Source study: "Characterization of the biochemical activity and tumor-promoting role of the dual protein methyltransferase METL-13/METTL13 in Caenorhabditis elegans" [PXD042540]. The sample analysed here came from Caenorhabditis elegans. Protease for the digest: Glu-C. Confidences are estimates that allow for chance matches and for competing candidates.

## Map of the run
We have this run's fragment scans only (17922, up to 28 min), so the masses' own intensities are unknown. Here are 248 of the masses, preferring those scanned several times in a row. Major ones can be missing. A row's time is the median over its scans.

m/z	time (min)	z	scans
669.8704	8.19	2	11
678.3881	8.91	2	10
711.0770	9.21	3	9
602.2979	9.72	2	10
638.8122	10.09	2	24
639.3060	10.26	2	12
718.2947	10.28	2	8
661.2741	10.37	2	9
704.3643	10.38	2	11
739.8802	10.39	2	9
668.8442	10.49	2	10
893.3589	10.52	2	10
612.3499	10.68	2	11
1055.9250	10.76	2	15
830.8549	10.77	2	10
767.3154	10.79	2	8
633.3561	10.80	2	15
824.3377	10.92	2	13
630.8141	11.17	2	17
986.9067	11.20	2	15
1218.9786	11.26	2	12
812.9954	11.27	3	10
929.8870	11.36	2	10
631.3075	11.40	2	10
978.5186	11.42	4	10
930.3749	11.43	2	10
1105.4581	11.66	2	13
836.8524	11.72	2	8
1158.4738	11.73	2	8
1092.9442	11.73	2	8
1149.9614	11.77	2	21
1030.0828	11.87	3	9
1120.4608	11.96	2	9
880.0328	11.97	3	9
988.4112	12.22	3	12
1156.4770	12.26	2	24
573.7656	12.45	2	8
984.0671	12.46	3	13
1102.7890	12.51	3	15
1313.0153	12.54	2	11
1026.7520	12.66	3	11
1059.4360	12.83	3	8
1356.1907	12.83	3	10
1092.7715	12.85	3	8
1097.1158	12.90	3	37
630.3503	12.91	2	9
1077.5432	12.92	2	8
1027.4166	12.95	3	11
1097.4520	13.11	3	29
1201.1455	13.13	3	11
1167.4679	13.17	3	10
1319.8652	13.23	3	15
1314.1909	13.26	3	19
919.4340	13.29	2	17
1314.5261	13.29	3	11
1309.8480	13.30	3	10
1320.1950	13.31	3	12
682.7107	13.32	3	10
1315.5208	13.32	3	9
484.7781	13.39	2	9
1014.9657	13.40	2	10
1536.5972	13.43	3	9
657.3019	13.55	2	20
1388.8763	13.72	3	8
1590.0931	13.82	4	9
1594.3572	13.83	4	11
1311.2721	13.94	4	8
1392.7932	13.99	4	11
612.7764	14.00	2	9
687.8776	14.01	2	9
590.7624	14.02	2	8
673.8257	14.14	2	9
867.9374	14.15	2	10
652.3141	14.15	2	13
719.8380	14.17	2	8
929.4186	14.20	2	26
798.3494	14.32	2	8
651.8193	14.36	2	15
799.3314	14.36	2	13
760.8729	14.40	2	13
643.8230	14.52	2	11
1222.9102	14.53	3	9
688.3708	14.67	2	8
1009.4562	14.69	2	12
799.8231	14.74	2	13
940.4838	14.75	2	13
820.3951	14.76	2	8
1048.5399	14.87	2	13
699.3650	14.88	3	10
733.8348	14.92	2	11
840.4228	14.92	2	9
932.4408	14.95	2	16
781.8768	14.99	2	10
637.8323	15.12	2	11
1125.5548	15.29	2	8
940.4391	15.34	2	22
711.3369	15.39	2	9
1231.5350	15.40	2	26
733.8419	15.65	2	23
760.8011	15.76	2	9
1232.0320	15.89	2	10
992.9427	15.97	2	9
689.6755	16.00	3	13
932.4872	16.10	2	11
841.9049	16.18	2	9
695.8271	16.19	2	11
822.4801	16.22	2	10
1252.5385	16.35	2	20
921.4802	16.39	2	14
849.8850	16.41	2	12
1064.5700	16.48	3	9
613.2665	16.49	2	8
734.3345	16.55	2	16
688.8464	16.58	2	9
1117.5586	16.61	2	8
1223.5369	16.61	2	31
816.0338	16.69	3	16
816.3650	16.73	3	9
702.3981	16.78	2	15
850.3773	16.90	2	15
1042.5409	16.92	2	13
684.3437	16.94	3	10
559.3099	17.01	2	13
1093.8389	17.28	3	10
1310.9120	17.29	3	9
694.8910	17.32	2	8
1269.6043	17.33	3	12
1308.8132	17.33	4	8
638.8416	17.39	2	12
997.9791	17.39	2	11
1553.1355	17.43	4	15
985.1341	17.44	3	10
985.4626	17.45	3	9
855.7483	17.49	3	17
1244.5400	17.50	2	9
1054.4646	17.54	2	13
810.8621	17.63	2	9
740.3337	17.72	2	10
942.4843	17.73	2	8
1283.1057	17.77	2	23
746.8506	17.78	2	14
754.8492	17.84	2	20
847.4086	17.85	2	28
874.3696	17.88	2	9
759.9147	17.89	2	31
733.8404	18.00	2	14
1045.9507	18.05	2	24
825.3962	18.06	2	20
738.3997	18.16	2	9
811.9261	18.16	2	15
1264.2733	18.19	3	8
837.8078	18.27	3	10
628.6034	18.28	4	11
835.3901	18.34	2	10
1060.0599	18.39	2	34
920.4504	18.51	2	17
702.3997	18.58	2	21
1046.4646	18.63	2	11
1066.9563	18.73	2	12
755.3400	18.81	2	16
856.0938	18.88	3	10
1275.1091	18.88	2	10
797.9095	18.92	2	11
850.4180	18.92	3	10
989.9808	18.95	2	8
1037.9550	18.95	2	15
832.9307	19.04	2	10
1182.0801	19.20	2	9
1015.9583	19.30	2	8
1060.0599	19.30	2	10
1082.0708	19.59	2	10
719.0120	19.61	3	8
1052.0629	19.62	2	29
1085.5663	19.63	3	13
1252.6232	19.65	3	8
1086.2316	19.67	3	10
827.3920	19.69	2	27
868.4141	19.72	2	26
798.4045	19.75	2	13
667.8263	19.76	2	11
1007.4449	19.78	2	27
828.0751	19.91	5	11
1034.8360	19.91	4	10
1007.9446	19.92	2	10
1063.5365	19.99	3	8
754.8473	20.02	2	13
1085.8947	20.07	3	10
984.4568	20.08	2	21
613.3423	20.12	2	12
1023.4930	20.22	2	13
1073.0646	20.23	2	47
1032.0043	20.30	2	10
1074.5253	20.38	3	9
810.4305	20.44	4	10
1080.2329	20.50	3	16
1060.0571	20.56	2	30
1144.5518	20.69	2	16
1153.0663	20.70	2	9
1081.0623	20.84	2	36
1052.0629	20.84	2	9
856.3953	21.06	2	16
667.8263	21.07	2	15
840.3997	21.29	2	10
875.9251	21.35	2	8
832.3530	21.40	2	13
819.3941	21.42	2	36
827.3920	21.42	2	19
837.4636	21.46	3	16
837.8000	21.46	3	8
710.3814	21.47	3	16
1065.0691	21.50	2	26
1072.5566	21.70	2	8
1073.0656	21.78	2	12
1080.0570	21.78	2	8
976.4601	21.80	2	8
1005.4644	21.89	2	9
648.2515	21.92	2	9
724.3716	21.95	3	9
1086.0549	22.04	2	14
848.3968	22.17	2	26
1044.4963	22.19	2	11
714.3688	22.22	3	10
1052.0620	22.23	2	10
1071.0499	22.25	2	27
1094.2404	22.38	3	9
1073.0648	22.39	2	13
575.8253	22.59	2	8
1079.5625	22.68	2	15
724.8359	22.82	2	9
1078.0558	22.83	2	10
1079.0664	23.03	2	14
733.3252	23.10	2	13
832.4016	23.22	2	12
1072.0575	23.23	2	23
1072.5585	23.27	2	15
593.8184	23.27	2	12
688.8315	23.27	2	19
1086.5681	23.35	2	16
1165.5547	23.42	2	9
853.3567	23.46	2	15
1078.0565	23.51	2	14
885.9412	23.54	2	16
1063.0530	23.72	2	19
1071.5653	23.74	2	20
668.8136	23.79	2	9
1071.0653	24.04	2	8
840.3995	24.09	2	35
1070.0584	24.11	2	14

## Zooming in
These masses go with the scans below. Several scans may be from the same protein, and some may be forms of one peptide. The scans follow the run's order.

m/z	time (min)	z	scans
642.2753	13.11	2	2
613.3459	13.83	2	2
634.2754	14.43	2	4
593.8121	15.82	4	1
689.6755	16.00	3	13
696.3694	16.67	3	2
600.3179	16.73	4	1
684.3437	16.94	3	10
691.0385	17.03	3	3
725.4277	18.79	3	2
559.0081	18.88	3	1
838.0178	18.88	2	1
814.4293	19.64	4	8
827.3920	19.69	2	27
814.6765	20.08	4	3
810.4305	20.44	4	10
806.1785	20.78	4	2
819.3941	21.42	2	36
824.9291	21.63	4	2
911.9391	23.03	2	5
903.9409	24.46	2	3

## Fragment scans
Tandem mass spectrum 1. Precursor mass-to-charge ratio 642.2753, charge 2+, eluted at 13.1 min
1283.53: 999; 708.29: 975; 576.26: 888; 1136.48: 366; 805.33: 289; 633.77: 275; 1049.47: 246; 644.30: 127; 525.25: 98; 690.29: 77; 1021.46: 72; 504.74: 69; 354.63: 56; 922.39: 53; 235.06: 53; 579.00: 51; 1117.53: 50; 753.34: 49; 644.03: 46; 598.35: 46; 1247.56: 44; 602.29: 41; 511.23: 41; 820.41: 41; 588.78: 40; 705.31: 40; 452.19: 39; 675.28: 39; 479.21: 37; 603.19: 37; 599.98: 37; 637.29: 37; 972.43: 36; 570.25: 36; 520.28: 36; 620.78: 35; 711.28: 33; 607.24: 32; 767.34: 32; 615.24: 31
Interpreted peaks:
y(4)	479.21
y(5) +P	576.26
y(6) +E	705.31
b(6)	708.29
b(7) +P	805.33
b(9) +PF	1049.47
b(10) +S	1136.48
b(6)-H2O	690.29
a(9)	1021.46
parent-NH3^2	633.77
parent	1283.53
ID: KM[+15.9949]DSTEPPFSE
Probability: 0.99
From: Elongation factor 1-alpha (eef-1A.1, P53013)

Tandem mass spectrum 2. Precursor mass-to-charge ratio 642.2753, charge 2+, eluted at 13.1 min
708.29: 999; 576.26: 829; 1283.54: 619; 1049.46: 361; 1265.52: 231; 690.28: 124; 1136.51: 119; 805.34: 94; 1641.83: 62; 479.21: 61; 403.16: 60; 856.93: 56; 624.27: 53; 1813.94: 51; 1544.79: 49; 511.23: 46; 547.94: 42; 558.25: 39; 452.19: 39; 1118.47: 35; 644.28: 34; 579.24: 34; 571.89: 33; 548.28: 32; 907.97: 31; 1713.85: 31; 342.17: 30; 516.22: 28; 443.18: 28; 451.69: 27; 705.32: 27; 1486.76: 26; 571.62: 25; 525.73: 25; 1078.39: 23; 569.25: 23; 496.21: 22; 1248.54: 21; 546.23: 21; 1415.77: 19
The same precursor as scan 1 and at about the same time. Recurring here: that scan's b(6), b(7), b(9), b(10), y(4), y(5) and y(6).
Interpreted peaks:
y(4)	479.21
y(5) +P	576.26
y(6) +E	705.32
b(5)	579.24
b(6) +E	708.29
b(7) +P	805.34
b(9) +PF	1049.46
b(10) +S	1136.51
y(5)-H2O	558.25
b(6)-H2O	690.28
b(8)-NH3^2	443.18
b(10)-H2O	1118.47
parent	1283.54
ID: KM[+15.9949]DSTEPPFSE
Probability: 0.99
From: Elongation factor 1-alpha (eef-1A.1, P53013)

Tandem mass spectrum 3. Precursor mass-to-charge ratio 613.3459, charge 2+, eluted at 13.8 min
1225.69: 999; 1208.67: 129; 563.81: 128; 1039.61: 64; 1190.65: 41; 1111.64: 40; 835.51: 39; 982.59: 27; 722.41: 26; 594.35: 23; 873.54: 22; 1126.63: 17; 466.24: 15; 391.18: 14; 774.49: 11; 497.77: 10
Interpreted peaks:
y(4)	466.24
y(6) +KK	722.41
y(7) +I	835.51
y(8) +F	982.59
y(9) +G	1039.61
y(10) +S	1126.63
y(10)^2	563.81
b(8)	873.54
ID: VSGFIKKIGYN
Probability: 0.99
From: Elongation factor 1-alpha (eef-1A.1, P53013)

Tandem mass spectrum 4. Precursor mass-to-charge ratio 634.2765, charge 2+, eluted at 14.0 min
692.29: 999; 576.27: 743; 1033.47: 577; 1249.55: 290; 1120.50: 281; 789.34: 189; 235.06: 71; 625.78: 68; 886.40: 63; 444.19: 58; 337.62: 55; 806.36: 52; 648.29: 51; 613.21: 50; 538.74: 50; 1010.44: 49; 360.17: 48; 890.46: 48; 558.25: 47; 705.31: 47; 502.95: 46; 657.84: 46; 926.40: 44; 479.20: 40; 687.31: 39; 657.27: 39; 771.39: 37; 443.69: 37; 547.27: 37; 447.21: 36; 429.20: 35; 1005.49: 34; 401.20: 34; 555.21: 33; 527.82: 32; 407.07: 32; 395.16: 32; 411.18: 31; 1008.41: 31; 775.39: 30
Compared with scan 1, the neutral mass is about 16.00 Da lighter. Shared peaks include that scan's y(5) and y(6). Moved by the same mass: scan 1's b(6) to 692.29, b(7) to 789.34, b(9) to 1033.47, b(10) to 1120.50.
Interpreted peaks:
y(5)	576.27
y(6) +E	705.31
y(7) +T	806.36
y(9) +DS	1008.41
b(6)	692.29
b(7) +P	789.34
b(8) +P	886.40
b(9) +F	1033.47
b(10) +S	1120.50
y(5)-H2O	558.25
y(6)-H2O	687.31
b(4)-H2O	444.19
ID: KMDSTEPPFSE
Probability: 0.99
From: Elongation factor 1-alpha (eef-1A.1, P53013)

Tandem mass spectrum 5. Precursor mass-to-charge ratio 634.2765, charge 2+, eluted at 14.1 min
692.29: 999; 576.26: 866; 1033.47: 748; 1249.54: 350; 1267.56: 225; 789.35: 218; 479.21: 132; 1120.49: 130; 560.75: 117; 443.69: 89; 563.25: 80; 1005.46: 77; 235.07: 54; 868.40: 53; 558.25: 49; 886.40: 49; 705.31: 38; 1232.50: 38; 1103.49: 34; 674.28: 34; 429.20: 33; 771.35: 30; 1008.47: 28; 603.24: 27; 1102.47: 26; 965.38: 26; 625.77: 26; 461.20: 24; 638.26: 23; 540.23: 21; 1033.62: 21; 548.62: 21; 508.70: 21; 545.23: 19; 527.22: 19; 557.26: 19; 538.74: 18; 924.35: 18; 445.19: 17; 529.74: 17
The same precursor as scan 4 and at about the same time. Shared peaks include scan 4's b(6), b(7), b(8), b(9), b(10), y(5) and y(6).
Interpreted peaks:
y(4)	479.21
y(5) +P	576.26
y(6) +E	705.31
b(5)	563.25
b(6) +E	692.29
b(7) +P	789.35
b(8) +P	886.40
b(9) +F	1033.47
b(10) +S	1120.49
b(10)^2	560.75
y(4)-H2O	461.20
y(5)-H2O	558.25
b(6)-H2O	674.28
b(7)-H2O	771.35
b(8)-H2O	868.40
b(10)-H2O	1102.47
b(10)-NH3	1103.49
parent-NH3^2	625.77
parent	1267.56
ID: KMDSTEPPFSE
Probability: 0.99
From: Elongation factor 1-alpha (eef-1A.1, P53013)

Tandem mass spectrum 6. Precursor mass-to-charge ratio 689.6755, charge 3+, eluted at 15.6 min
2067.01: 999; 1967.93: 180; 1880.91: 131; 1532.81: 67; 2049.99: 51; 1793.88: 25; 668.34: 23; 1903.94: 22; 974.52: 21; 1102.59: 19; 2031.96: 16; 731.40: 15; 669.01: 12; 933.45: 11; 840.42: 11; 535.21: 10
Interpreted peaks:
y(6)	731.40
y(8) +GW	974.52
y(9) +K	1102.59
y(12) +PWF	1532.81
y(13)^2 +M[+15.9949]	840.42
y(14) +N	1793.88
y(15) +S	1880.91
y(16) +S	1967.93
b(5)	535.21
y(16)-CH4SO	1903.94
parent-CH4SO^3	668.34
parent	2067.01
ID: VSSNM[+15.9949]PWFKGWAVERKE
Probability: 0.99
From: Elongation factor 1-alpha (eef-1A.1, P53013)

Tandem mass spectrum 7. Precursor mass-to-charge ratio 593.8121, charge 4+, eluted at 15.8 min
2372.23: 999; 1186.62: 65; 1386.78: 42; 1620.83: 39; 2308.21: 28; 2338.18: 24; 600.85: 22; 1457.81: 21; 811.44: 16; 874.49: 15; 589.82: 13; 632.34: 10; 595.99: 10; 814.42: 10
Interpreted peaks:
y(5)	632.34
y(10)^2	600.85
y(11) +W	1386.78
y(12) +A	1457.81
b(14)^2	814.42
parent^2	1186.62
parent	2372.23
ID: M[+15.9949]GKGSFKYAWVLDKLKAERE
Probability: 0.90
From: Elongation factor 1-alpha (eef-1A.1, P53013)

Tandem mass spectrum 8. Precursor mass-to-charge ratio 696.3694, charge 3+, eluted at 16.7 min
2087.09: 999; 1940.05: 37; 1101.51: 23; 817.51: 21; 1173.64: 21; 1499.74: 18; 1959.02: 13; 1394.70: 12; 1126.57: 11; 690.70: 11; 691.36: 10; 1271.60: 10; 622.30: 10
Interpreted peaks:
b(11)	1271.60
b(13) +LD	1499.74
b(17)	1940.05
parent-NH3^3	690.70
parent	2087.09
ID: M[+15.9949]GKGSFKYAWVLDKLKAE
Probability: 0.55
From: Elongation factor 1-alpha (eef-1A.1, P53013), if the peptide is right

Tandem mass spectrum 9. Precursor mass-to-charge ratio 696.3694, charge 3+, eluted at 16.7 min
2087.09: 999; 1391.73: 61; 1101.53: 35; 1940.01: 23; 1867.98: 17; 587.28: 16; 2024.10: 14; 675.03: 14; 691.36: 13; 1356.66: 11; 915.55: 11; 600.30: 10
Interpreted peaks:
y(8)	915.55
b(17)	1940.01
parent	2087.09
ID: M[+15.9949]GKGSFKYAWVLDKLKAE
Probability: 0.60
From: Elongation factor 1-alpha (eef-1A.1, P53013), if the peptide is right

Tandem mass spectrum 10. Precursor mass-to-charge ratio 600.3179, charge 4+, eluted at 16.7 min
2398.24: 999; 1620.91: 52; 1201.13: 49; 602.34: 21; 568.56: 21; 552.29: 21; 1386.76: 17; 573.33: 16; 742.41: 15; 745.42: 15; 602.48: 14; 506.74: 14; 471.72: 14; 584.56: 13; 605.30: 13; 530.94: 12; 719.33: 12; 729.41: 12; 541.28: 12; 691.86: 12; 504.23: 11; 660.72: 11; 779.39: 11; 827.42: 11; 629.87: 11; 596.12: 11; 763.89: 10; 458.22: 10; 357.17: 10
Interpreted peaks:
y(6)	745.42
y(11)	1386.76
y(12)^2 +A	729.41
y(13) +Y	1620.91
y(19)^3	742.41
b(9)^2	506.74
b(14)^2	827.42
parent	2398.24
ID: [+42.0106]-MGKGSFKYAWVLDKLKAERE
Probability: 0.30
From: Elongation factor 1-alpha (eef-1A.1, P53013), if the peptide is right

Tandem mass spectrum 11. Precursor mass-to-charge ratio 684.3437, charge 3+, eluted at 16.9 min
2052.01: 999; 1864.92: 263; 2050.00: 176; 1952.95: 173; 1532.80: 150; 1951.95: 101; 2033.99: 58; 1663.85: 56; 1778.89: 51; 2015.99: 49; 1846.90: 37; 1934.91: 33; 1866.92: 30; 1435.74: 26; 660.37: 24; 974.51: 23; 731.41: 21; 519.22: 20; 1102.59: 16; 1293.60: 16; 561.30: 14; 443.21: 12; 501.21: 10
Compared with scan 6, this peptide measures about 16.00 Da lighter. Recurring here: that scan's y(6), y(8), y(9) and y(12). Shifted by that mass: that scan's b(5) to 519.22, y(15) to 1864.92, y(16) to 1951.95.
Interpreted peaks:
y(4)	561.30
y(5) +V	660.37
y(6) +A	731.41
y(8) +GW	974.51
y(9) +K	1102.59
y(11) +WF	1435.74
y(12) +P	1532.80
y(13) +M	1663.85
y(15) +SN	1864.92
y(16) +S	1951.95
b(5)	519.22
y(15)-H2O	1846.90
y(16)-NH3	1934.91
b(5)-H2O	501.21
y(16) 13C	1952.95
ID: VSSNMPWFKGWAVERKE
Probability: 0.99
From: Elongation factor 1-alpha (eef-1A.1, P53013)

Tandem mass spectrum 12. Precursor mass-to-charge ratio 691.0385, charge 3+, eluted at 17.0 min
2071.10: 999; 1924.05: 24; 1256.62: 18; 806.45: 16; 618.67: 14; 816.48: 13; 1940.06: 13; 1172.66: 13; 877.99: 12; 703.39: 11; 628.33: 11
Interpreted peaks:
y(6)	703.39
y(7) +L	816.48
y(10) +AWV	1172.66
y(15)^2	877.99
y(17) +GK	1940.06
b(11)^2	628.33
b(17)	1924.05
parent	2071.10
ID: MGKGSFKYAWVLDKLKAE
Probability: 0.90
From: Elongation factor 1-alpha (eef-1A.1, P53013)

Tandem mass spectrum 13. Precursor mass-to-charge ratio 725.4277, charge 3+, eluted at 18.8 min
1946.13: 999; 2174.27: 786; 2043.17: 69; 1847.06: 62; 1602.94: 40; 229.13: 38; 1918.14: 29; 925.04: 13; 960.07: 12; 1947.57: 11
Interpreted peaks:
b(15)	1602.94
b(17) +PF	1847.06
b(18) +V	1946.13
b(19) +P	2043.17
a(18)	1918.14
parent	2174.27
ID: VSGFIKKIGYNPKAVPFVPI
Probability: 0.60
From: Elongation factor 1-alpha (eef-1A.1, P53013), if the peptide is right

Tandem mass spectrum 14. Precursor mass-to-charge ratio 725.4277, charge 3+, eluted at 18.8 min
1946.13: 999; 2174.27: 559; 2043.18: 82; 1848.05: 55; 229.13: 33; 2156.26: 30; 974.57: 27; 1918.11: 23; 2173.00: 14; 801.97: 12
Interpreted peaks:
b(15)^2	801.97
b(18) +PFV	1946.13
b(19) +P	2043.18
parent	2174.27
ID: VSGFIKKIGYNPKAVPFVPI
Probability: 0.40
From: Elongation factor 1-alpha (eef-1A.1, P53013), if the peptide is right

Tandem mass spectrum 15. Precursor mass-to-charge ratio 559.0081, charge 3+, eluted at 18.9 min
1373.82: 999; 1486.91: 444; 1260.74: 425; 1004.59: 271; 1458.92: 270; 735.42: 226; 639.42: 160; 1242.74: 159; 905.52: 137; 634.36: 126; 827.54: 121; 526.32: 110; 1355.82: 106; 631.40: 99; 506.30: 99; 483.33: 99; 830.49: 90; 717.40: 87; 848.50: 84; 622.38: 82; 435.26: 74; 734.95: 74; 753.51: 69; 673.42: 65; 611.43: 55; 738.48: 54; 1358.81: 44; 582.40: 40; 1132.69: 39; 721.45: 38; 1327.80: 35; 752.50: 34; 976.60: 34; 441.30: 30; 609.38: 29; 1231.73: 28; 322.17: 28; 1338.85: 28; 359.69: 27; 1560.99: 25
Interpreted peaks:
y(8)	827.54
b(5)	506.30
b(6) +Q	634.36
b(7) +T	735.42
b(8) +L	848.50
b(9) +G	905.52
b(10) +V	1004.59
b(11) +K	1132.69
b(12) +Q	1260.74
b(13) +L	1373.82
b(14) +I	1486.91
y(5)-NH3	526.32
b(7)-H2O	717.40
b(8)-H2O	830.49
b(12)-H2O	1242.74
b(13)-H2O	1355.82
b(14)-H2O^2	734.95
a(14)	1458.92
internal KQLI	483.33
ID: HALLAQTLGVKQLIVA
Probability: 0.99
From: Elongation factor 1-alpha (eef-1A.1, P53013)

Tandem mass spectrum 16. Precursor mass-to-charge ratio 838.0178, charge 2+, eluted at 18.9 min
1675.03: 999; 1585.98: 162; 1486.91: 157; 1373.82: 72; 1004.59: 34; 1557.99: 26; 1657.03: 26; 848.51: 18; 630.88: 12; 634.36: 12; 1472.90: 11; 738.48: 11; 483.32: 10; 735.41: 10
Same neutral mass as scan 15, at another charge and at about the same time. Shared peaks include that scan's b(6), b(7), b(8), b(10), b(13) and b(14).
Interpreted peaks:
b(6)	634.36
b(7) +T	735.41
b(8) +L	848.51
b(10) +GV	1004.59
b(12)^2 +KQ	630.88
b(13) +L	1373.82
b(14) +I	1486.91
b(15) +V	1585.98
a(15)	1557.99
parent	1675.03
ID: HALLAQTLGVKQLIVA
Probability: 0.99
From: Elongation factor 1-alpha (eef-1A.1, P53013)

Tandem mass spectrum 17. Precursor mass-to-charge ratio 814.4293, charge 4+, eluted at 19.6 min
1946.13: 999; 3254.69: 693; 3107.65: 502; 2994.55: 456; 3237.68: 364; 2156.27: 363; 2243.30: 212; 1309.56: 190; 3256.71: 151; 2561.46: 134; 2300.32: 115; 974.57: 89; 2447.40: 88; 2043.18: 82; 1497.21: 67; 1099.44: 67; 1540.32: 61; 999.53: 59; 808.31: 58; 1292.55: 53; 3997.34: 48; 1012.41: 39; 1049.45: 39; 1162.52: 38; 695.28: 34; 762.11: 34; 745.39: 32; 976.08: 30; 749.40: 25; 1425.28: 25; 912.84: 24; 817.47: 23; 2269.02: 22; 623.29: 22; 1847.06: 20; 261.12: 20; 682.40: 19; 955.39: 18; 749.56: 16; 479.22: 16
Interpreted peaks:
y(7)	808.31
y(8) +F	955.39
y(9) +G	1012.41
y(10) +S	1099.44
b(17)	1847.06
b(18) +V	1946.13
b(19) +P	2043.18
b(20) +I	2156.27
b(21) +S	2243.30
b(22) +G	2300.32
b(23) +F	2447.40
b(24) +N	2561.46
b(28)	2994.55
b(29) +L	3107.65
y(12)-NH3	1292.55
parent	3254.69
ID: VSGFIKKIGYNPKAVPFVPISGFNGDNM[+15.9949]LE
Probability: 0.90
From: Elongation factor 1-alpha (eef-1A.1, P53013)

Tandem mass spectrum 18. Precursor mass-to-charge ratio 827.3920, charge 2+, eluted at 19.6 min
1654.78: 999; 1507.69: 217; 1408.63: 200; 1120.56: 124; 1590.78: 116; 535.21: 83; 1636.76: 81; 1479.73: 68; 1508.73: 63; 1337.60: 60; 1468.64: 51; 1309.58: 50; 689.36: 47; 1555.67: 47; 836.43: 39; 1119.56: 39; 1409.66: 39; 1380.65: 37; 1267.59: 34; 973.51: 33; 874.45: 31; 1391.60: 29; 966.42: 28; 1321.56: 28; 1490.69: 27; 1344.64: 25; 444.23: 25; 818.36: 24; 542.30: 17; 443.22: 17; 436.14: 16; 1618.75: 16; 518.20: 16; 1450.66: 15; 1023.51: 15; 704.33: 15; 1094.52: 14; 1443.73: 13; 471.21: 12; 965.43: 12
Against scan 6, the neutral mass is about 413.24 Da lighter. The peaks in common include that scan's b(5). Moved by the same mass: scan 6's y(9) to 689.36 (y(6) here), y(12) to 1119.56 (y(9) here), y(14) to 1380.65 (y(11) here).
Interpreted peaks:
y(6)	689.36
y(7) +F	836.43
y(9) +PW	1119.56
y(11) +NM[+15.9949]	1380.65
b(5)	535.21
b(7) +PW	818.36
b(8) +F	965.43
b(12)^2	704.33
y(12)-NH3	1450.66
b(5)-NH3	518.20
ID: VSSNM[+15.9949]PWFKGWAVE
Probability: 0.90
From: Elongation factor 1-alpha (eef-1A.1, P53013)

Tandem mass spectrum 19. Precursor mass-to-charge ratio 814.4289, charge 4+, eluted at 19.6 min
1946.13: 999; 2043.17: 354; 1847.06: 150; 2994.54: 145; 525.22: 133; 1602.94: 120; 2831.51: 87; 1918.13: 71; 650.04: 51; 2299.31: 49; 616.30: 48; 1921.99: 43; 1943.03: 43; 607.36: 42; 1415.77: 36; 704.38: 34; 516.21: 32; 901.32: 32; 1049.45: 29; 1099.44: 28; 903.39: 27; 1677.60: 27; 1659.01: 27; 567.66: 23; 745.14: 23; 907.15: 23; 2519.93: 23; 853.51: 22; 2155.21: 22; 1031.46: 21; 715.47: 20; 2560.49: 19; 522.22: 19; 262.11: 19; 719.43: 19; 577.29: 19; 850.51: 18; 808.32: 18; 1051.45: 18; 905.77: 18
Same precursor as scan 17 and at about the same time. Shared peaks include scan 17's b(17), b(18), b(19), b(28), y(7) and y(10).
Interpreted peaks:
y(4)	522.22
y(7) +NGD	808.32
y(10) +SGF	1099.44
b(15)	1602.94
b(17) +PF	1847.06
b(18) +V	1946.13
b(19) +P	2043.17
b(20)^3 +I	719.43
b(28)	2994.54
b(27)-NH3^2	1415.77
a(18)	1918.13
ID: VSGFIKKIGYNPKAVPFVPISGFNGDNM[+15.9949]LE
Probability: 0.90
From: Elongation factor 1-alpha (eef-1A.1, P53013)

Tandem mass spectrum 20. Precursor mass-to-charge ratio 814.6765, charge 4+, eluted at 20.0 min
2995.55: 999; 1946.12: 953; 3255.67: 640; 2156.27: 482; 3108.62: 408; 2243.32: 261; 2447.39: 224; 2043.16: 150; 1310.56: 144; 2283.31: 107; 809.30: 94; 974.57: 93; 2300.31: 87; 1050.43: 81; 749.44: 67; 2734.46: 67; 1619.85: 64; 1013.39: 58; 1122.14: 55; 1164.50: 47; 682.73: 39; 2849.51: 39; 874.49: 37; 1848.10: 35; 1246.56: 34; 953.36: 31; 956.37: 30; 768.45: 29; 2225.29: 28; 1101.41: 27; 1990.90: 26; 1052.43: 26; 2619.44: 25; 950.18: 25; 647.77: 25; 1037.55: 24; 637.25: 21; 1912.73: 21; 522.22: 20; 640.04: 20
Relative to scan 17, the neutral mass is about 0.99 Da heavier. Shared peaks include that scan's b(18), b(19), b(20), b(21), b(22) and b(23). Shifted by that mass: that scan's b(28) to 2995.55, b(29) to 3108.62, y(7) to 809.30, y(8) to 956.37, y(9) to 1013.39.
Interpreted peaks:
y(4)	522.22
y(5) +D	637.25
y(7) +N[+0.9840]G	809.30
y(8) +F	956.37
y(9) +G	1013.39
y(12) +PIS	1310.56
b(18)	1946.12
b(19) +P	2043.16
b(20) +I	2156.27
b(21) +S	2243.32
b(21)^2	1122.14
b(22) +G	2300.31
b(23) +F	2447.39
b(25) +N[+0.9840]G	2619.44
b(26) +D	2734.46
b(27)^3 +N	950.18
b(28) +M[+15.9949]	2995.55
b(29) +L	3108.62
y(12)-CH4SO	1246.56
b(21)-H2O	2225.29
b(22)-NH3	2283.31
parent	3255.67
ID: VSGFIKKIGYNPKAVPFVPISGFN[+0.9840]GDNM[+15.9949]LE
Probability: 0.85
From: Elongation factor 1-alpha (eef-1A.1, P53013)

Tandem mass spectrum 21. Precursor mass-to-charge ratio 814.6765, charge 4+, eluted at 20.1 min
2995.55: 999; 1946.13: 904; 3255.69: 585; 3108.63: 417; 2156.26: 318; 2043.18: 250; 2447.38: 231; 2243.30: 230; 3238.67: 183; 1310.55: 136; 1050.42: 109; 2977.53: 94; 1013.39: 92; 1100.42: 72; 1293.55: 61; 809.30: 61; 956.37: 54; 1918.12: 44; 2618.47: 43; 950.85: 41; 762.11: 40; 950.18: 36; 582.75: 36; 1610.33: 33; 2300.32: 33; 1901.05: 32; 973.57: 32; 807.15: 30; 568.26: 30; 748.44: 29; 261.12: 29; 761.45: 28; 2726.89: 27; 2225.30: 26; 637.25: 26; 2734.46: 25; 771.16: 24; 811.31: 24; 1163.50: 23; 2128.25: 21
The same precursor as scan 20 and at about the same time. The peaks in common include that scan's b(27)^3, b(28), b(29), y(5), y(7), y(8), y(9) and y(12).
Interpreted peaks:
y(5)	637.25
y(7) +N[+0.9840]G	809.30
y(8) +F	956.37
y(9) +G	1013.39
y(10) +S	1100.42
y(12) +PI	1310.55
b(18)	1946.13
b(18)^2	973.57
b(19) +P	2043.18
b(20) +I	2156.26
b(21) +S	2243.30
b(21)^3	748.44
b(22) +G	2300.32
b(23) +F	2447.38
b(26) +N[+0.9840]GD	2734.46
b(27)^3 +N	950.18
b(28) +M[+15.9949]	2995.55
b(29) +L	3108.63
y(12)-NH3	1293.55
b(21)-H2O	2225.30
b(28)-H2O	2977.53
parent	3255.69
ID: VSGFIKKIGYNPKAVPFVPISGFN[+0.9840]GDNM[+15.9949]LE
Probability: 0.85
From: Elongation factor 1-alpha (eef-1A.1, P53013)

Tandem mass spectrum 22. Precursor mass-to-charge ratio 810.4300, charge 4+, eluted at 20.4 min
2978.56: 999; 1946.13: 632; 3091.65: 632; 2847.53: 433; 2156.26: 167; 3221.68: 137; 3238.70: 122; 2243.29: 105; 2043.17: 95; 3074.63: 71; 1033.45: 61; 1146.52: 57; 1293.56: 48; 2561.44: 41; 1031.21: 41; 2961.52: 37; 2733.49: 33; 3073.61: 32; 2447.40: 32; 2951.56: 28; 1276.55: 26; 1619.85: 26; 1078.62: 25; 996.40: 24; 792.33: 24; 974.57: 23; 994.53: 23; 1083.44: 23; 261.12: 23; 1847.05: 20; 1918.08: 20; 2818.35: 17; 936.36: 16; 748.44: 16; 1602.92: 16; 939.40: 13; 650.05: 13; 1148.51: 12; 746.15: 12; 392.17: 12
Against scan 19, this peptide measures about 16.00 Da lighter. Shared peaks include scan 19's b(15), b(17), b(18) and b(19). Shifted by that mass: scan 19's b(28) to 2978.56, y(7) to 792.33, y(10) to 1083.44.
Interpreted peaks:
y(7)	792.33
y(8) +F	939.40
y(9) +G	996.40
y(10) +S	1083.44
y(12) +PI	1293.56
b(15)	1602.92
b(17) +PF	1847.05
b(18) +V	1946.13
b(19) +P	2043.17
b(20) +I	2156.26
b(20)^2	1078.62
b(21) +S	2243.29
b(21)^3	748.44
b(23) +GF	2447.40
b(24) +N	2561.44
b(26) +GD	2733.49
b(27) +N	2847.53
b(28) +M	2978.56
b(29) +L	3091.65
b(29)^3	1031.21
y(12)-NH3	1276.55
b(28)-NH3	2961.52
b(29)-H2O	3073.61
b(29)-NH3	3074.63
parent^2	1619.85
parent	3238.70
ID: VSGFIKKIGYNPKAVPFVPISGFNGDNMLE
Probability: 0.90
From: Elongation factor 1-alpha (eef-1A.1, P53013)

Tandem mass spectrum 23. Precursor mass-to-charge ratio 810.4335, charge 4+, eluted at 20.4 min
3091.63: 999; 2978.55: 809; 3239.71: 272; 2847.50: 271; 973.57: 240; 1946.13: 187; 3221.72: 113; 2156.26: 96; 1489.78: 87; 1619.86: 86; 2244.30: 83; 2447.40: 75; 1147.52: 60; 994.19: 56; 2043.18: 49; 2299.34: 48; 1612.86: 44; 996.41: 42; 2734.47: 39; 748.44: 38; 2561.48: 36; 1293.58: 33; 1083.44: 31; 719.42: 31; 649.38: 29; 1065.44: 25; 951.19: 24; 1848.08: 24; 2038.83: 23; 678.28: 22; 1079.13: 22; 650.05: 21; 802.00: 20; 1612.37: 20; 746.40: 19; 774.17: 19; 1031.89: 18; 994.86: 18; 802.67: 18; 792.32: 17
Same precursor as scan 22 and at about the same time. Recurring here: scan 22's b(23), b(27), b(28), b(29), y(7), y(9), y(10) and y(12).
Interpreted peaks:
y(6)	678.28
y(7) +N	792.32
y(9) +GF	996.41
y(10) +S	1083.44
y(12) +PI	1293.58
b(18)	1946.13
b(18)^2	973.57
b(18)^3	649.38
b(19) +P	2043.18
b(20) +I	2156.26
b(20)^3	719.42
b(21)^3 +S	748.44
b(23) +GF	2447.40
b(27)	2847.50
b(28) +M	2978.55
b(28)^2	1489.78
b(29) +L	3091.63
y(10)-H2O	1065.44
parent^2	1619.86
ID: VSGFIKKIGYNPKAVPFVPISGFNGDNMLE
Probability: 0.90
From: Elongation factor 1-alpha (eef-1A.1, P53013)

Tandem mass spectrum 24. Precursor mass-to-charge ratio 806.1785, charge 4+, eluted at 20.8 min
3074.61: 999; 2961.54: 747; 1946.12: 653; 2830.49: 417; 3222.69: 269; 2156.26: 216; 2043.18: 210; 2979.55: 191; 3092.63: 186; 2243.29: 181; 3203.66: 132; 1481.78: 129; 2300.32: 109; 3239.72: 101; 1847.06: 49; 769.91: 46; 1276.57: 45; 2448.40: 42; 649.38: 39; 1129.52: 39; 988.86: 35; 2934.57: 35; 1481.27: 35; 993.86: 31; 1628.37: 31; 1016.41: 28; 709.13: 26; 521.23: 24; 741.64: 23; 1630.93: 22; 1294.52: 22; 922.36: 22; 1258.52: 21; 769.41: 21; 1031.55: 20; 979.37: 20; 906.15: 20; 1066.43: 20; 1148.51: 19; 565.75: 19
Interpreted peaks:
y(8)	922.36
y(9) +G	979.37
y(10) +S	1066.43
y(12) +PI	1276.57
b(17)	1847.06
b(18) +V	1946.12
b(18)^3	649.38
b(19) +P	2043.18
b(20) +I	2156.26
b(21) +S	2243.29
b(22) +G	2300.32
b(27)	2830.49
b(28) +M	2961.54
b(28)^2	1481.27
b(29) +L	3074.61
ID: VSGFIKKIGYNPKAVPFVPISGFNGDN[-17.0265]MLE
Probability: 0.20
Runners-up: VSGFIKKIGYNPKAVPFVPISGFN[-17.0265]GDNMLE [0.20]
Same sequence; the site is what is uncertain.
From: Elongation factor 1-alpha (eef-1A.1, P53013), if the peptide is right

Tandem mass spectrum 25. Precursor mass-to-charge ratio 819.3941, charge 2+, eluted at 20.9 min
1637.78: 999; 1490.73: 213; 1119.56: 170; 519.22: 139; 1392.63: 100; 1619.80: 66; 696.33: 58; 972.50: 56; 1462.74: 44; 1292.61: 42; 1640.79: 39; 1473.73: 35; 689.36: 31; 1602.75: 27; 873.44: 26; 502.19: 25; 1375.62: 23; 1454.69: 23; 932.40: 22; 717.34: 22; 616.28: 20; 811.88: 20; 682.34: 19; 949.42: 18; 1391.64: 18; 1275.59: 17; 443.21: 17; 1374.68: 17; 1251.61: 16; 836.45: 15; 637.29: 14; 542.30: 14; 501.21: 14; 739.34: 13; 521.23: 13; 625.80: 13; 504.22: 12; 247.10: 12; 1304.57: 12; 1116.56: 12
Relative to scan 18, the neutral mass is about 16.00 Da lighter. Recurring here: that scan's y(6), y(7) and y(9). Shifted by that mass, divided by the ion's charge: that scan's b(5) to 519.22, b(8) to 949.42, b(12)^2 to 696.33.
Interpreted peaks:
y(6)	689.36
y(7) +F	836.45
y(9) +PW	1119.56
y(10)^2 +M	625.80
b(5)	519.22
b(6) +P	616.28
b(8) +WF	949.42
b(12)	1391.64
b(12)^2	696.33
b(13) +V	1490.73
y(12)-H2O^2	717.34
b(5)-H2O	501.21
b(5)-NH3	502.19
b(8)-NH3	932.40
a(13)	1462.74
parent	1637.78
ID: VSSNMPWFKGWAVE
Probability: 0.99
From: Elongation factor 1-alpha (eef-1A.1, P53013)

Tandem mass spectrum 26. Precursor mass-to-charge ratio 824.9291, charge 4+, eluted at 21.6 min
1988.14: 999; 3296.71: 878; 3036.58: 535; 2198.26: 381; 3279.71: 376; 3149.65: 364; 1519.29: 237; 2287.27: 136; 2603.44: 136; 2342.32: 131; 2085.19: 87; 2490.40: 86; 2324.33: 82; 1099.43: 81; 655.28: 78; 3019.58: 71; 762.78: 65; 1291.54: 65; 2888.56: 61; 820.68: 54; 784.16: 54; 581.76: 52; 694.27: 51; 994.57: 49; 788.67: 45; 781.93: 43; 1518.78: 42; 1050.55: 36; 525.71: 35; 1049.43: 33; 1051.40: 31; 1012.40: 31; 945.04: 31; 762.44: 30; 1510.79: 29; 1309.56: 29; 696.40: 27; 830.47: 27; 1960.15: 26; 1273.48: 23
Interpreted peaks:
y(6)	694.27
y(9) +GFN	1012.40
y(10) +S	1099.43
y(12) +PI	1309.56
b(17)^2	945.04
b(18) +V	1988.14
b(18)^2	994.57
b(19) +P	2085.19
b(20) +I	2198.26
b(21)^3 +S	762.44
b(22) +G	2342.32
b(23)^3 +F	830.47
b(24) +N	2603.44
b(28)	3036.58
b(28)^2	1518.78
b(29) +L	3149.65
b(29)^3	1050.55
y(12)-H2O	1291.54
b(22)-H2O	2324.33
b(28)-NH3	3019.58
a(18)	1960.15
parent-NH3^4	820.68
parent	3296.71
b(21)^3 13C	762.78
ID: [+42.0106]-VSGFIKKIGYNPKAVPFVPISGFNGDNM[+15.9949]LE
Probability: 0.25
From: Elongation factor 1-alpha (eef-1A.1, P53013), if the peptide is right

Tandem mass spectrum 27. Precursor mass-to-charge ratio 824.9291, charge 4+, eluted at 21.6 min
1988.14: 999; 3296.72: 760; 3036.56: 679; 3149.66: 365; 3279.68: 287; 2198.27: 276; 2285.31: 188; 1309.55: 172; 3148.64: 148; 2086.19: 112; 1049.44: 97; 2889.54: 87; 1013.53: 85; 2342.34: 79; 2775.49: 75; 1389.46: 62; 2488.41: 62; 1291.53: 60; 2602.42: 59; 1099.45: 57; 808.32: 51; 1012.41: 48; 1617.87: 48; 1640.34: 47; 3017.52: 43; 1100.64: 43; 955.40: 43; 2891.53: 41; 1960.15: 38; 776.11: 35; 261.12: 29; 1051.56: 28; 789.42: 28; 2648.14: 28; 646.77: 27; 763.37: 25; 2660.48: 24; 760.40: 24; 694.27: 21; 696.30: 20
Interpreted peaks:
y(6)	694.27
y(7) +N	808.32
y(8) +F	955.40
y(9) +G	1012.41
y(10) +S	1099.45
y(12) +PI	1309.55
b(18)	1988.14
b(20) +PI	2198.27
b(21) +S	2285.31
b(22) +G	2342.34
b(25) +FNG	2660.48
b(26) +D	2775.49
b(27) +N	2889.54
b(28) +M[+15.9949]	3036.56
b(29) +L	3149.66
a(18)	1960.15
parent	3296.72
ID: [+42.0106]-VSGFIKKIGYNPKAVPFVPISGFNGDNM[+15.9949]LE
Probability: 0.35
From: Elongation factor 1-alpha (eef-1A.1, P53013), if the peptide is right

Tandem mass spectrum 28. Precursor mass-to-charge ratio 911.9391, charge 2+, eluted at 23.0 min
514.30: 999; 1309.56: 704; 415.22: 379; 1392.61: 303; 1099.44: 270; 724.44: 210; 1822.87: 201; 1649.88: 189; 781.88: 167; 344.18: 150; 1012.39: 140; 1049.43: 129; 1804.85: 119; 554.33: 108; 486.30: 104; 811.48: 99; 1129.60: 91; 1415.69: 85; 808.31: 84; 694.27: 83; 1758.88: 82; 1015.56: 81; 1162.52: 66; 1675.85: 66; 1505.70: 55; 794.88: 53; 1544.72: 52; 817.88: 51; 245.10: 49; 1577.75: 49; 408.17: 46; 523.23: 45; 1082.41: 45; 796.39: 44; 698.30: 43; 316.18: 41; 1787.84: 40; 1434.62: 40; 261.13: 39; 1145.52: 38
Against scan 19, this peptide measures about 1431.82 Da lighter. Recurring here: that scan's y(7) and y(10). Shifted by that mass: that scan's b(18) to 514.30 (b(5) here).
Interpreted peaks:
y(6)	694.27
y(7) +N	808.31
y(9) +GF	1012.39
y(10) +S	1099.44
y(12) +PI	1309.56
b(5)	514.30
b(7) +PI	724.44
b(8) +S	811.48
b(10) +GF	1015.56
b(11) +N	1129.60
b(14) +GDN	1415.69
b(16) +M[+15.9949]L	1675.85
y(3)-CH4SO	344.18
y(10)-NH3	1082.41
b(15)-H2O	1544.72
parent	1822.87
internal M[+15.9949]L	261.13
internal PFVPI	554.33
ID: AVPFVPISGFNGDNM[+15.9949]LE
Probability: 0.90
From: Elongation factor 1-alpha (eef-1A.1, P53013)

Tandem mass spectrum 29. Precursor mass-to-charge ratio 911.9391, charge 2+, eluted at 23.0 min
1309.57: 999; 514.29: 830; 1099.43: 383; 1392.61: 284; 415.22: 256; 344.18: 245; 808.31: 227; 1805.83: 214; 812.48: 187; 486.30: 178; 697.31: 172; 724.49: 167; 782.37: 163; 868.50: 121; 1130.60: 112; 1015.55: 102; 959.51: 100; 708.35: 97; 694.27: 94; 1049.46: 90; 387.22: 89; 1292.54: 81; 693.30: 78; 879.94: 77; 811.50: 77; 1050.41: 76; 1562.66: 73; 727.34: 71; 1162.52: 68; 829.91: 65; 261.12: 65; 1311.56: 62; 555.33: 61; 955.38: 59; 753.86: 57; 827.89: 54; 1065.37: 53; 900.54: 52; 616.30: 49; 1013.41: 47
The same precursor as scan 28 and at about the same time. Shared peaks include scan 28's b(5), b(10), y(6), y(7), y(10) and y(12).
Interpreted peaks:
y(6)	694.27
y(7) +N	808.31
y(8) +F	955.38
y(10) +SG	1099.43
y(12) +PI	1309.57
b(5)	514.29
b(9)	868.50
b(10) +F	1015.55
y(3)-CH4SO	344.18
y(12)-NH3	1292.54
a(5)	486.30
parent-CH4SO^2	879.94
ID: AVPFVPISGFNGDNM[+15.9949]LE
Probability: 0.90
From: Elongation factor 1-alpha (eef-1A.1, P53013)

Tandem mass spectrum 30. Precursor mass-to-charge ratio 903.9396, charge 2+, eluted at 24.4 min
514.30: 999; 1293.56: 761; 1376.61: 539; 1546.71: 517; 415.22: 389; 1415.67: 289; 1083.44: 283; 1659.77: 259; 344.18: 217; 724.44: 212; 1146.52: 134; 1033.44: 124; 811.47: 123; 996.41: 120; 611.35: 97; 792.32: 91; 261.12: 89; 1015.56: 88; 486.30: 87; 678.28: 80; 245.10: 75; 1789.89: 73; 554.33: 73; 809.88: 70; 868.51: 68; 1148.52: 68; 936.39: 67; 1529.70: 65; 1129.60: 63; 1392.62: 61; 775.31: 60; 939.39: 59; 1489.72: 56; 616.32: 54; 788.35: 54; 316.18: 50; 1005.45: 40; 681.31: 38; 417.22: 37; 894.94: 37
Relative to scan 28, the neutral mass is about 16.00 Da lighter. Recurring here: that scan's b(5), b(7), b(8), b(10) and b(11). Shifted by that mass: scan 28's y(6) to 678.28, y(7) to 792.32, y(9) to 996.41, y(10) to 1083.44, y(12) to 1293.56.
Interpreted peaks:
y(6)	678.28
y(7) +N	792.32
y(8) +F	939.39
y(9) +G	996.41
y(10) +S	1083.44
y(12) +PI	1293.56
b(5)	514.30
b(6) +P	611.35
b(7) +I	724.44
b(8) +S	811.47
b(10) +GF	1015.56
b(11) +N	1129.60
b(15)-NH3	1529.70
parent-H2O^2	894.94
internal PFVPI	554.33
ID: AVPFVPISGFNGDNMLE
Probability: 0.99
From: Elongation factor 1-alpha (eef-1A.1, P53013)

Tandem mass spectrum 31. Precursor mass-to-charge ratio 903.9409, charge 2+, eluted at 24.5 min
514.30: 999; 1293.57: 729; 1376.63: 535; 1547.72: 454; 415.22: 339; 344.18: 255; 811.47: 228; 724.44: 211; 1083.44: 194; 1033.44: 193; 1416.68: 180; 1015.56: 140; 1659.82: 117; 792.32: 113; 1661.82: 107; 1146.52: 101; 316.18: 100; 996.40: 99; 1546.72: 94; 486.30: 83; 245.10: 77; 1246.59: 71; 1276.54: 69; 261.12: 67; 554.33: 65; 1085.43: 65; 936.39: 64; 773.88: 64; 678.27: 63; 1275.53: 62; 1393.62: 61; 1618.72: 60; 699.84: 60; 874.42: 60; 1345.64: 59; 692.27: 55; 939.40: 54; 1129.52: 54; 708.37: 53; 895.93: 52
Same precursor as scan 30 and at about the same time. Recurring here: that scan's b(8), b(10), y(6), y(7), y(8), y(9), y(10) and y(12).
Interpreted peaks:
y(6)	678.27
y(7) +N	792.32
y(8) +F	939.40
y(9) +G	996.40
y(10) +S	1083.44
y(12) +PI	1293.57
b(5)	514.30
b(7) +PI	724.44
b(8) +S	811.47
b(10) +GF	1015.56
b(15)	1546.72
b(16) +L	1659.82
y(12)-NH3	1276.54
a(5)	486.30
internal PFVPI	554.33
ID: AVPFVPISGFNGDNMLE
Probability: 0.99
From: Elongation factor 1-alpha (eef-1A.1, P53013)

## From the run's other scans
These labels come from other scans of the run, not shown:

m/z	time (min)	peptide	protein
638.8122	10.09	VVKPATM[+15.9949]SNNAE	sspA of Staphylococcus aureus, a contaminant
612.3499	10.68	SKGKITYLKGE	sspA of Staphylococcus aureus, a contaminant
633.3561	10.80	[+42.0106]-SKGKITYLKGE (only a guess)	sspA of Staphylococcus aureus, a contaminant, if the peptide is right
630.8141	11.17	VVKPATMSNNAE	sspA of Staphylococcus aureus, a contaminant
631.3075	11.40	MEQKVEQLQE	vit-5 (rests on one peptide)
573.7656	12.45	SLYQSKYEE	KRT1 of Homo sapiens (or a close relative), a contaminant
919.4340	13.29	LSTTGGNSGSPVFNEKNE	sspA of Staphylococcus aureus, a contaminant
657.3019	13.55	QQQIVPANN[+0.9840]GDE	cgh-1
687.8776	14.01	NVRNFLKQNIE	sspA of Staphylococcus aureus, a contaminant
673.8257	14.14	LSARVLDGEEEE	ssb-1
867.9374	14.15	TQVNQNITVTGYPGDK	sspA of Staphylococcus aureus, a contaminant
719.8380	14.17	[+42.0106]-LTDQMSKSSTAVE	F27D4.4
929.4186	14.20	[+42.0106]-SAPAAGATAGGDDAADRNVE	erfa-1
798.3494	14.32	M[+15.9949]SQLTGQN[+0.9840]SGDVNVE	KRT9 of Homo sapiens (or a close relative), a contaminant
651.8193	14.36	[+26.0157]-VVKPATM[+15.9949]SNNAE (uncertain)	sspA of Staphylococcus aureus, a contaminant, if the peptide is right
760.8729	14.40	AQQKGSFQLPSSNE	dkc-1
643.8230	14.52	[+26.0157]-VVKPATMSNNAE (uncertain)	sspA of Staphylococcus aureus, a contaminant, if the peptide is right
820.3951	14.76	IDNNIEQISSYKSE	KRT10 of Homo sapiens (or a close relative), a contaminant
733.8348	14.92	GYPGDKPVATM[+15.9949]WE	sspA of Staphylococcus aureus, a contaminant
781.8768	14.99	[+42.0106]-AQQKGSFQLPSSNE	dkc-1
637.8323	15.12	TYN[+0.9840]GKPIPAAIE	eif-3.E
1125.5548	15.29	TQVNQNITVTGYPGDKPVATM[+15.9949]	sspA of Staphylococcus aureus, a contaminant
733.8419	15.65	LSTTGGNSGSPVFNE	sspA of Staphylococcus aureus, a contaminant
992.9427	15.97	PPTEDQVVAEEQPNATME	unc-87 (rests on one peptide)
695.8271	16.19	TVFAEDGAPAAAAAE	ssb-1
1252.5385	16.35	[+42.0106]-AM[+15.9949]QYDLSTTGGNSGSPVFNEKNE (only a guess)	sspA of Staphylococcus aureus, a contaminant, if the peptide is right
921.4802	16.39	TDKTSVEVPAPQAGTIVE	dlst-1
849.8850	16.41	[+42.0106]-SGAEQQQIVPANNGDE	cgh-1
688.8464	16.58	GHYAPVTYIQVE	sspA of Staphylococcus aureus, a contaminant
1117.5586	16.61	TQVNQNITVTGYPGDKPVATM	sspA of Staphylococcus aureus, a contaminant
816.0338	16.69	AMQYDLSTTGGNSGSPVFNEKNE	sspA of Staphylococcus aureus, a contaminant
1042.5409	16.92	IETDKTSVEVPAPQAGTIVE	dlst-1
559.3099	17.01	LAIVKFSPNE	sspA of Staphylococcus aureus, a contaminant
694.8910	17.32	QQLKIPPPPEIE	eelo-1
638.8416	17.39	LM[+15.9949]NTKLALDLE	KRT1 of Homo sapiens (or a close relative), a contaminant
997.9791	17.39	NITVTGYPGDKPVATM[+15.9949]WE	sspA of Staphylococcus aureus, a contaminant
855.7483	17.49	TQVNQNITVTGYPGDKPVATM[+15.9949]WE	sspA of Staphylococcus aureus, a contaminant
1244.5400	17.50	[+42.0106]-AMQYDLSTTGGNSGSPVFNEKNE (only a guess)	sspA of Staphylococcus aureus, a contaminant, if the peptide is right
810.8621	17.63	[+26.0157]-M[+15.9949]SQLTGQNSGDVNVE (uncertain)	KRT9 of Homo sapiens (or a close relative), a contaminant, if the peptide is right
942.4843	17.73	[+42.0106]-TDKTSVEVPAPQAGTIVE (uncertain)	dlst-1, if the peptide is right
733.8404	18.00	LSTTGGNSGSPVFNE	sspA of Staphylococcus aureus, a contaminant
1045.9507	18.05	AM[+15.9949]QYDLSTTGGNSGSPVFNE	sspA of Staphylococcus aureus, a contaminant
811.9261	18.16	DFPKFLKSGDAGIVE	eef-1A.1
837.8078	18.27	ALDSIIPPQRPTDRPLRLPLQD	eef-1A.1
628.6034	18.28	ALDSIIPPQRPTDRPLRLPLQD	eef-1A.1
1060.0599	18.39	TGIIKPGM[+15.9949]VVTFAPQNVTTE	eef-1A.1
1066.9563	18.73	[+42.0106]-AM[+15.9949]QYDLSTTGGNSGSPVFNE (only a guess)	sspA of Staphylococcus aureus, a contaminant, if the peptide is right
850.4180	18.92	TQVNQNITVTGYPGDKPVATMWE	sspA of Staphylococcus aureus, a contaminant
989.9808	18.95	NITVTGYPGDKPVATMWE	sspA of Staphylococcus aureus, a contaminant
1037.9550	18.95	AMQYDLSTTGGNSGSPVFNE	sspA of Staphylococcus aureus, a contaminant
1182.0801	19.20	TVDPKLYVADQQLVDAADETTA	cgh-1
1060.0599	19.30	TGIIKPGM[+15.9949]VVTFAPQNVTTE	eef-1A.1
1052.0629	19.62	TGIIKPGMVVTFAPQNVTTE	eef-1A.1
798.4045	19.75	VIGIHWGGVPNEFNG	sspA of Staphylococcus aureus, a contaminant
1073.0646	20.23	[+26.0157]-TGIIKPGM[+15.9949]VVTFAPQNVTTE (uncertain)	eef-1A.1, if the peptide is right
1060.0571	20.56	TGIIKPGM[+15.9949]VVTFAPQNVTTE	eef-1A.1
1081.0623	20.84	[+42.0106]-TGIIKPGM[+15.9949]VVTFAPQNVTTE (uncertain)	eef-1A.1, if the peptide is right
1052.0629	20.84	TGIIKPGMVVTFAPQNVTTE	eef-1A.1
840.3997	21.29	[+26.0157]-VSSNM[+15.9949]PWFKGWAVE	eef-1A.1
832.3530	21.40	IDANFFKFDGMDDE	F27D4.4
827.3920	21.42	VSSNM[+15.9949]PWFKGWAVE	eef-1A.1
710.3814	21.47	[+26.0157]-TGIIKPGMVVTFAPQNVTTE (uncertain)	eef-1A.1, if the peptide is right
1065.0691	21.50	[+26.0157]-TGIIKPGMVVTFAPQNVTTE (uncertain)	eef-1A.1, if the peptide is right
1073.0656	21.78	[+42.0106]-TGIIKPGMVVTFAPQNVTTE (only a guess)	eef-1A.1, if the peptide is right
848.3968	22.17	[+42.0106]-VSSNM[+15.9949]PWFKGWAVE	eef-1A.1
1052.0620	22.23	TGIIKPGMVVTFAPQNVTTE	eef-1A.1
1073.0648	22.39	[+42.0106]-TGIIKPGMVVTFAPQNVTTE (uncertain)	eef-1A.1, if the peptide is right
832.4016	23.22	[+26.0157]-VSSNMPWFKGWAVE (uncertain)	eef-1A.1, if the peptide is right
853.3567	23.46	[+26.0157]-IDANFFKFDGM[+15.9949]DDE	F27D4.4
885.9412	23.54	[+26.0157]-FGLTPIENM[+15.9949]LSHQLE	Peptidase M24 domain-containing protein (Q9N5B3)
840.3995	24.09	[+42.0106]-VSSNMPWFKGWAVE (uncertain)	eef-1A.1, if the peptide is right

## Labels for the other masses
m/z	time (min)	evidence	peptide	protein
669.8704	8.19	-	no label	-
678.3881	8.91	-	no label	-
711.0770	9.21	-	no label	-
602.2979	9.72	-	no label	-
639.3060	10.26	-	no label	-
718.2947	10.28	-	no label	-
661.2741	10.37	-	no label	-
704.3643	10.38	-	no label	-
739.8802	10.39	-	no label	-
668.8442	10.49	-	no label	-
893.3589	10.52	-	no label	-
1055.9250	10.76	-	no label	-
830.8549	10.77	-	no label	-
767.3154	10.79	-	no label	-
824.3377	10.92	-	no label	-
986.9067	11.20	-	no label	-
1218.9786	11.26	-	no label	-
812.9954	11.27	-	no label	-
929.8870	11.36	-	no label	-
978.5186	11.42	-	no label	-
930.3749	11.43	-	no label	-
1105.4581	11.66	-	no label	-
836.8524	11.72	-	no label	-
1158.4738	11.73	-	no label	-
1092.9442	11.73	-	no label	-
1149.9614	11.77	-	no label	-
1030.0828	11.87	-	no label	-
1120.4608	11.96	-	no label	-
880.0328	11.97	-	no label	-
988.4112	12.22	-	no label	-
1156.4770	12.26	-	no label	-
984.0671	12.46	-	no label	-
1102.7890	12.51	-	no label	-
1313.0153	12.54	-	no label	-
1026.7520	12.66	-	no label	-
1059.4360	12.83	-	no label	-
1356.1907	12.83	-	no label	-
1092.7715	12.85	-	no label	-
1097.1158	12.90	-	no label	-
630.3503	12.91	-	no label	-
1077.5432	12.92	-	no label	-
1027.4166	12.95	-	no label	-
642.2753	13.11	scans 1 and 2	KM[+15.9949]DSTEPPFSE	eef-1A.1
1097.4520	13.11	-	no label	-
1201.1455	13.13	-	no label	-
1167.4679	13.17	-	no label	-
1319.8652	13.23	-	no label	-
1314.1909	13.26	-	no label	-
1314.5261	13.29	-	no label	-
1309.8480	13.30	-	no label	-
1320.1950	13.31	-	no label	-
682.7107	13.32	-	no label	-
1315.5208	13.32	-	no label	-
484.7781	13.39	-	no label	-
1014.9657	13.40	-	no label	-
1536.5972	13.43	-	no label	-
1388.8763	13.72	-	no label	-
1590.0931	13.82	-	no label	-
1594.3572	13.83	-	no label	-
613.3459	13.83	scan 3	VSGFIKKIGYN	eef-1A.1
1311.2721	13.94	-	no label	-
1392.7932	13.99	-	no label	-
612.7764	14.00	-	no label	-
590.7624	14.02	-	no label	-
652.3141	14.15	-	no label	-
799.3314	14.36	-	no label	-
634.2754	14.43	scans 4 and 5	KMDSTEPPFSE	eef-1A.1
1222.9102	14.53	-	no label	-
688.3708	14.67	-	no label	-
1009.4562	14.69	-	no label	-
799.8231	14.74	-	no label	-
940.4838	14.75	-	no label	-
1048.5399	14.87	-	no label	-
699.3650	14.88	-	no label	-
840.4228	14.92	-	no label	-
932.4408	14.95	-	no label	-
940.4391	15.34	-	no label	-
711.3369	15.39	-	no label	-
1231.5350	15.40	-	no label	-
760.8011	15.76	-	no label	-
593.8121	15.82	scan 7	M[+15.9949]GKGSFKYAWVLDKLKAERE	eef-1A.1
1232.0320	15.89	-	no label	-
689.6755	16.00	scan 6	VSSNM[+15.9949]PWFKGWAVERKE	eef-1A.1
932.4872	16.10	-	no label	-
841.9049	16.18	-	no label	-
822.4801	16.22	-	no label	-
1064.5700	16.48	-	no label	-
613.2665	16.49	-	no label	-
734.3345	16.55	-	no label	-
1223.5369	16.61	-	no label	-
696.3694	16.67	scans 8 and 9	M[+15.9949]GKGSFKYAWVLDKLKAE (uncertain)	eef-1A.1, if the peptide is right
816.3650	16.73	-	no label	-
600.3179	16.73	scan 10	[+42.0106]-MGKGSFKYAWVLDKLKAERE (only a guess)	eef-1A.1, if the peptide is right
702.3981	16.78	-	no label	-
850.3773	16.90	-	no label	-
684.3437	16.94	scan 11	VSSNMPWFKGWAVERKE	eef-1A.1
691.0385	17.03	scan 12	MGKGSFKYAWVLDKLKAE	eef-1A.1
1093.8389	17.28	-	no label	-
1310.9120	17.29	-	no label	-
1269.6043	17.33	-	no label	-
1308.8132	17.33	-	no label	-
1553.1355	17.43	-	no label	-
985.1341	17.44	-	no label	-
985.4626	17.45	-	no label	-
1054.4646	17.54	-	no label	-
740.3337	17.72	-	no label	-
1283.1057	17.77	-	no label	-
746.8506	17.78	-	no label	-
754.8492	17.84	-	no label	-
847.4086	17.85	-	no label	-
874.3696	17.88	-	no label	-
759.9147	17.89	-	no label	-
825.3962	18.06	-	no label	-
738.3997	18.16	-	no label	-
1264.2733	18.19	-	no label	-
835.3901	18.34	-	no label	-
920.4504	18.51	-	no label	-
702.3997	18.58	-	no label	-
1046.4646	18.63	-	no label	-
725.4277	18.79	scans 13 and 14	VSGFIKKIGYNPKAVPFVPI (uncertain)	eef-1A.1, if the peptide is right
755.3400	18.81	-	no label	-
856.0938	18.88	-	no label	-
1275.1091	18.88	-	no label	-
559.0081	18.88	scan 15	HALLAQTLGVKQLIVA	eef-1A.1
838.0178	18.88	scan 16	HALLAQTLGVKQLIVA	eef-1A.1
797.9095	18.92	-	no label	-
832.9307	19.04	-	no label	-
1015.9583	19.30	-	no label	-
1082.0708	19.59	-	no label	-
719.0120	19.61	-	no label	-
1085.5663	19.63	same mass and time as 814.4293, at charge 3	VSGFIKKIGYNPKAVPFVPISGFNGDNM[+15.9949]LE	eef-1A.1
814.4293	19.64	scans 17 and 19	VSGFIKKIGYNPKAVPFVPISGFNGDNM[+15.9949]LE	eef-1A.1
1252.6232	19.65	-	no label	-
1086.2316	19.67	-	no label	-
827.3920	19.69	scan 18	VSSNM[+15.9949]PWFKGWAVE	eef-1A.1
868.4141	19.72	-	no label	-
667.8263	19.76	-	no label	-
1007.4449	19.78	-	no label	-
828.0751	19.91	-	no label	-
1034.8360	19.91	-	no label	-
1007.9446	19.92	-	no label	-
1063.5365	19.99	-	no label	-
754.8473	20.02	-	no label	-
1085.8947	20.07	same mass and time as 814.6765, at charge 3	VSGFIKKIGYNPKAVPFVPISGFN[+0.9840]GDNM[+15.9949]LE	eef-1A.1
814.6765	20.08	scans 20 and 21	VSGFIKKIGYNPKAVPFVPISGFN[+0.9840]GDNM[+15.9949]LE	eef-1A.1
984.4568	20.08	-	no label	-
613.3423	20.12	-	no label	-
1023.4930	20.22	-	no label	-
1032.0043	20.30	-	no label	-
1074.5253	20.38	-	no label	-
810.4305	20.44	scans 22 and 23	VSGFIKKIGYNPKAVPFVPISGFNGDNMLE	eef-1A.1
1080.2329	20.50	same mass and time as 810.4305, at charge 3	VSGFIKKIGYNPKAVPFVPISGFNGDNMLE	eef-1A.1
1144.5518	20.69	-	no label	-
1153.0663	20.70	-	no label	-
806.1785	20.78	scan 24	VSGFIKKIGYNPKAVPFVPISGFNGDN[-17.0265]MLE (only a guess)	eef-1A.1, if the peptide is right
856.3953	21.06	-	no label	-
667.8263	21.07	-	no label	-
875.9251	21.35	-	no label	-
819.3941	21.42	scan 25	VSSNMPWFKGWAVE	eef-1A.1
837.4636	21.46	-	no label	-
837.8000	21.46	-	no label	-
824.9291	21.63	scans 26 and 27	[+42.0106]-VSGFIKKIGYNPKAVPFVPISGFNGDNM[+15.9949]LE (only a guess)	eef-1A.1, if the peptide is right
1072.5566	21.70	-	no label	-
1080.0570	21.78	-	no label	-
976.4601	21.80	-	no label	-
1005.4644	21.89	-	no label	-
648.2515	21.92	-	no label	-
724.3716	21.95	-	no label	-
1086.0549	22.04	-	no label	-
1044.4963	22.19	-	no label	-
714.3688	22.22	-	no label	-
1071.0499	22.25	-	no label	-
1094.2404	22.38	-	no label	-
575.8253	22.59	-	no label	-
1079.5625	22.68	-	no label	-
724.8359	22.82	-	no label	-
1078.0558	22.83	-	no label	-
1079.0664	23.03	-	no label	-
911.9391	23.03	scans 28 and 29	AVPFVPISGFNGDNM[+15.9949]LE	eef-1A.1
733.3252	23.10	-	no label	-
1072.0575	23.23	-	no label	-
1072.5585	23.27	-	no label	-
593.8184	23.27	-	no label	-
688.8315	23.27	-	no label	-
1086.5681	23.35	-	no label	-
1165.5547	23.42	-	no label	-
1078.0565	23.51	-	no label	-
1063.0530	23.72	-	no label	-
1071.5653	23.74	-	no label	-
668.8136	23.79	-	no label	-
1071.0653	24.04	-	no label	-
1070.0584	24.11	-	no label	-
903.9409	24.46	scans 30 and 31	AVPFVPISGFNGDNMLE	eef-1A.1

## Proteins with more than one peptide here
- Scans 1, 2, 3, 4, 5, 6, 7, 11, 12, 15, 16, 17, 18, 19, 20, 21, 22, 23, 25, 28, 29, 30 and 31: 9 peptides of Elongation factor 1-alpha (eef-1A.1, P53013). These scans cover residues 49-68, 136-151, 154-164 and 174-220 of its 463 residues. Scans 8, 9, 10, 13, 14, 24, 26 and 27 may belong here too.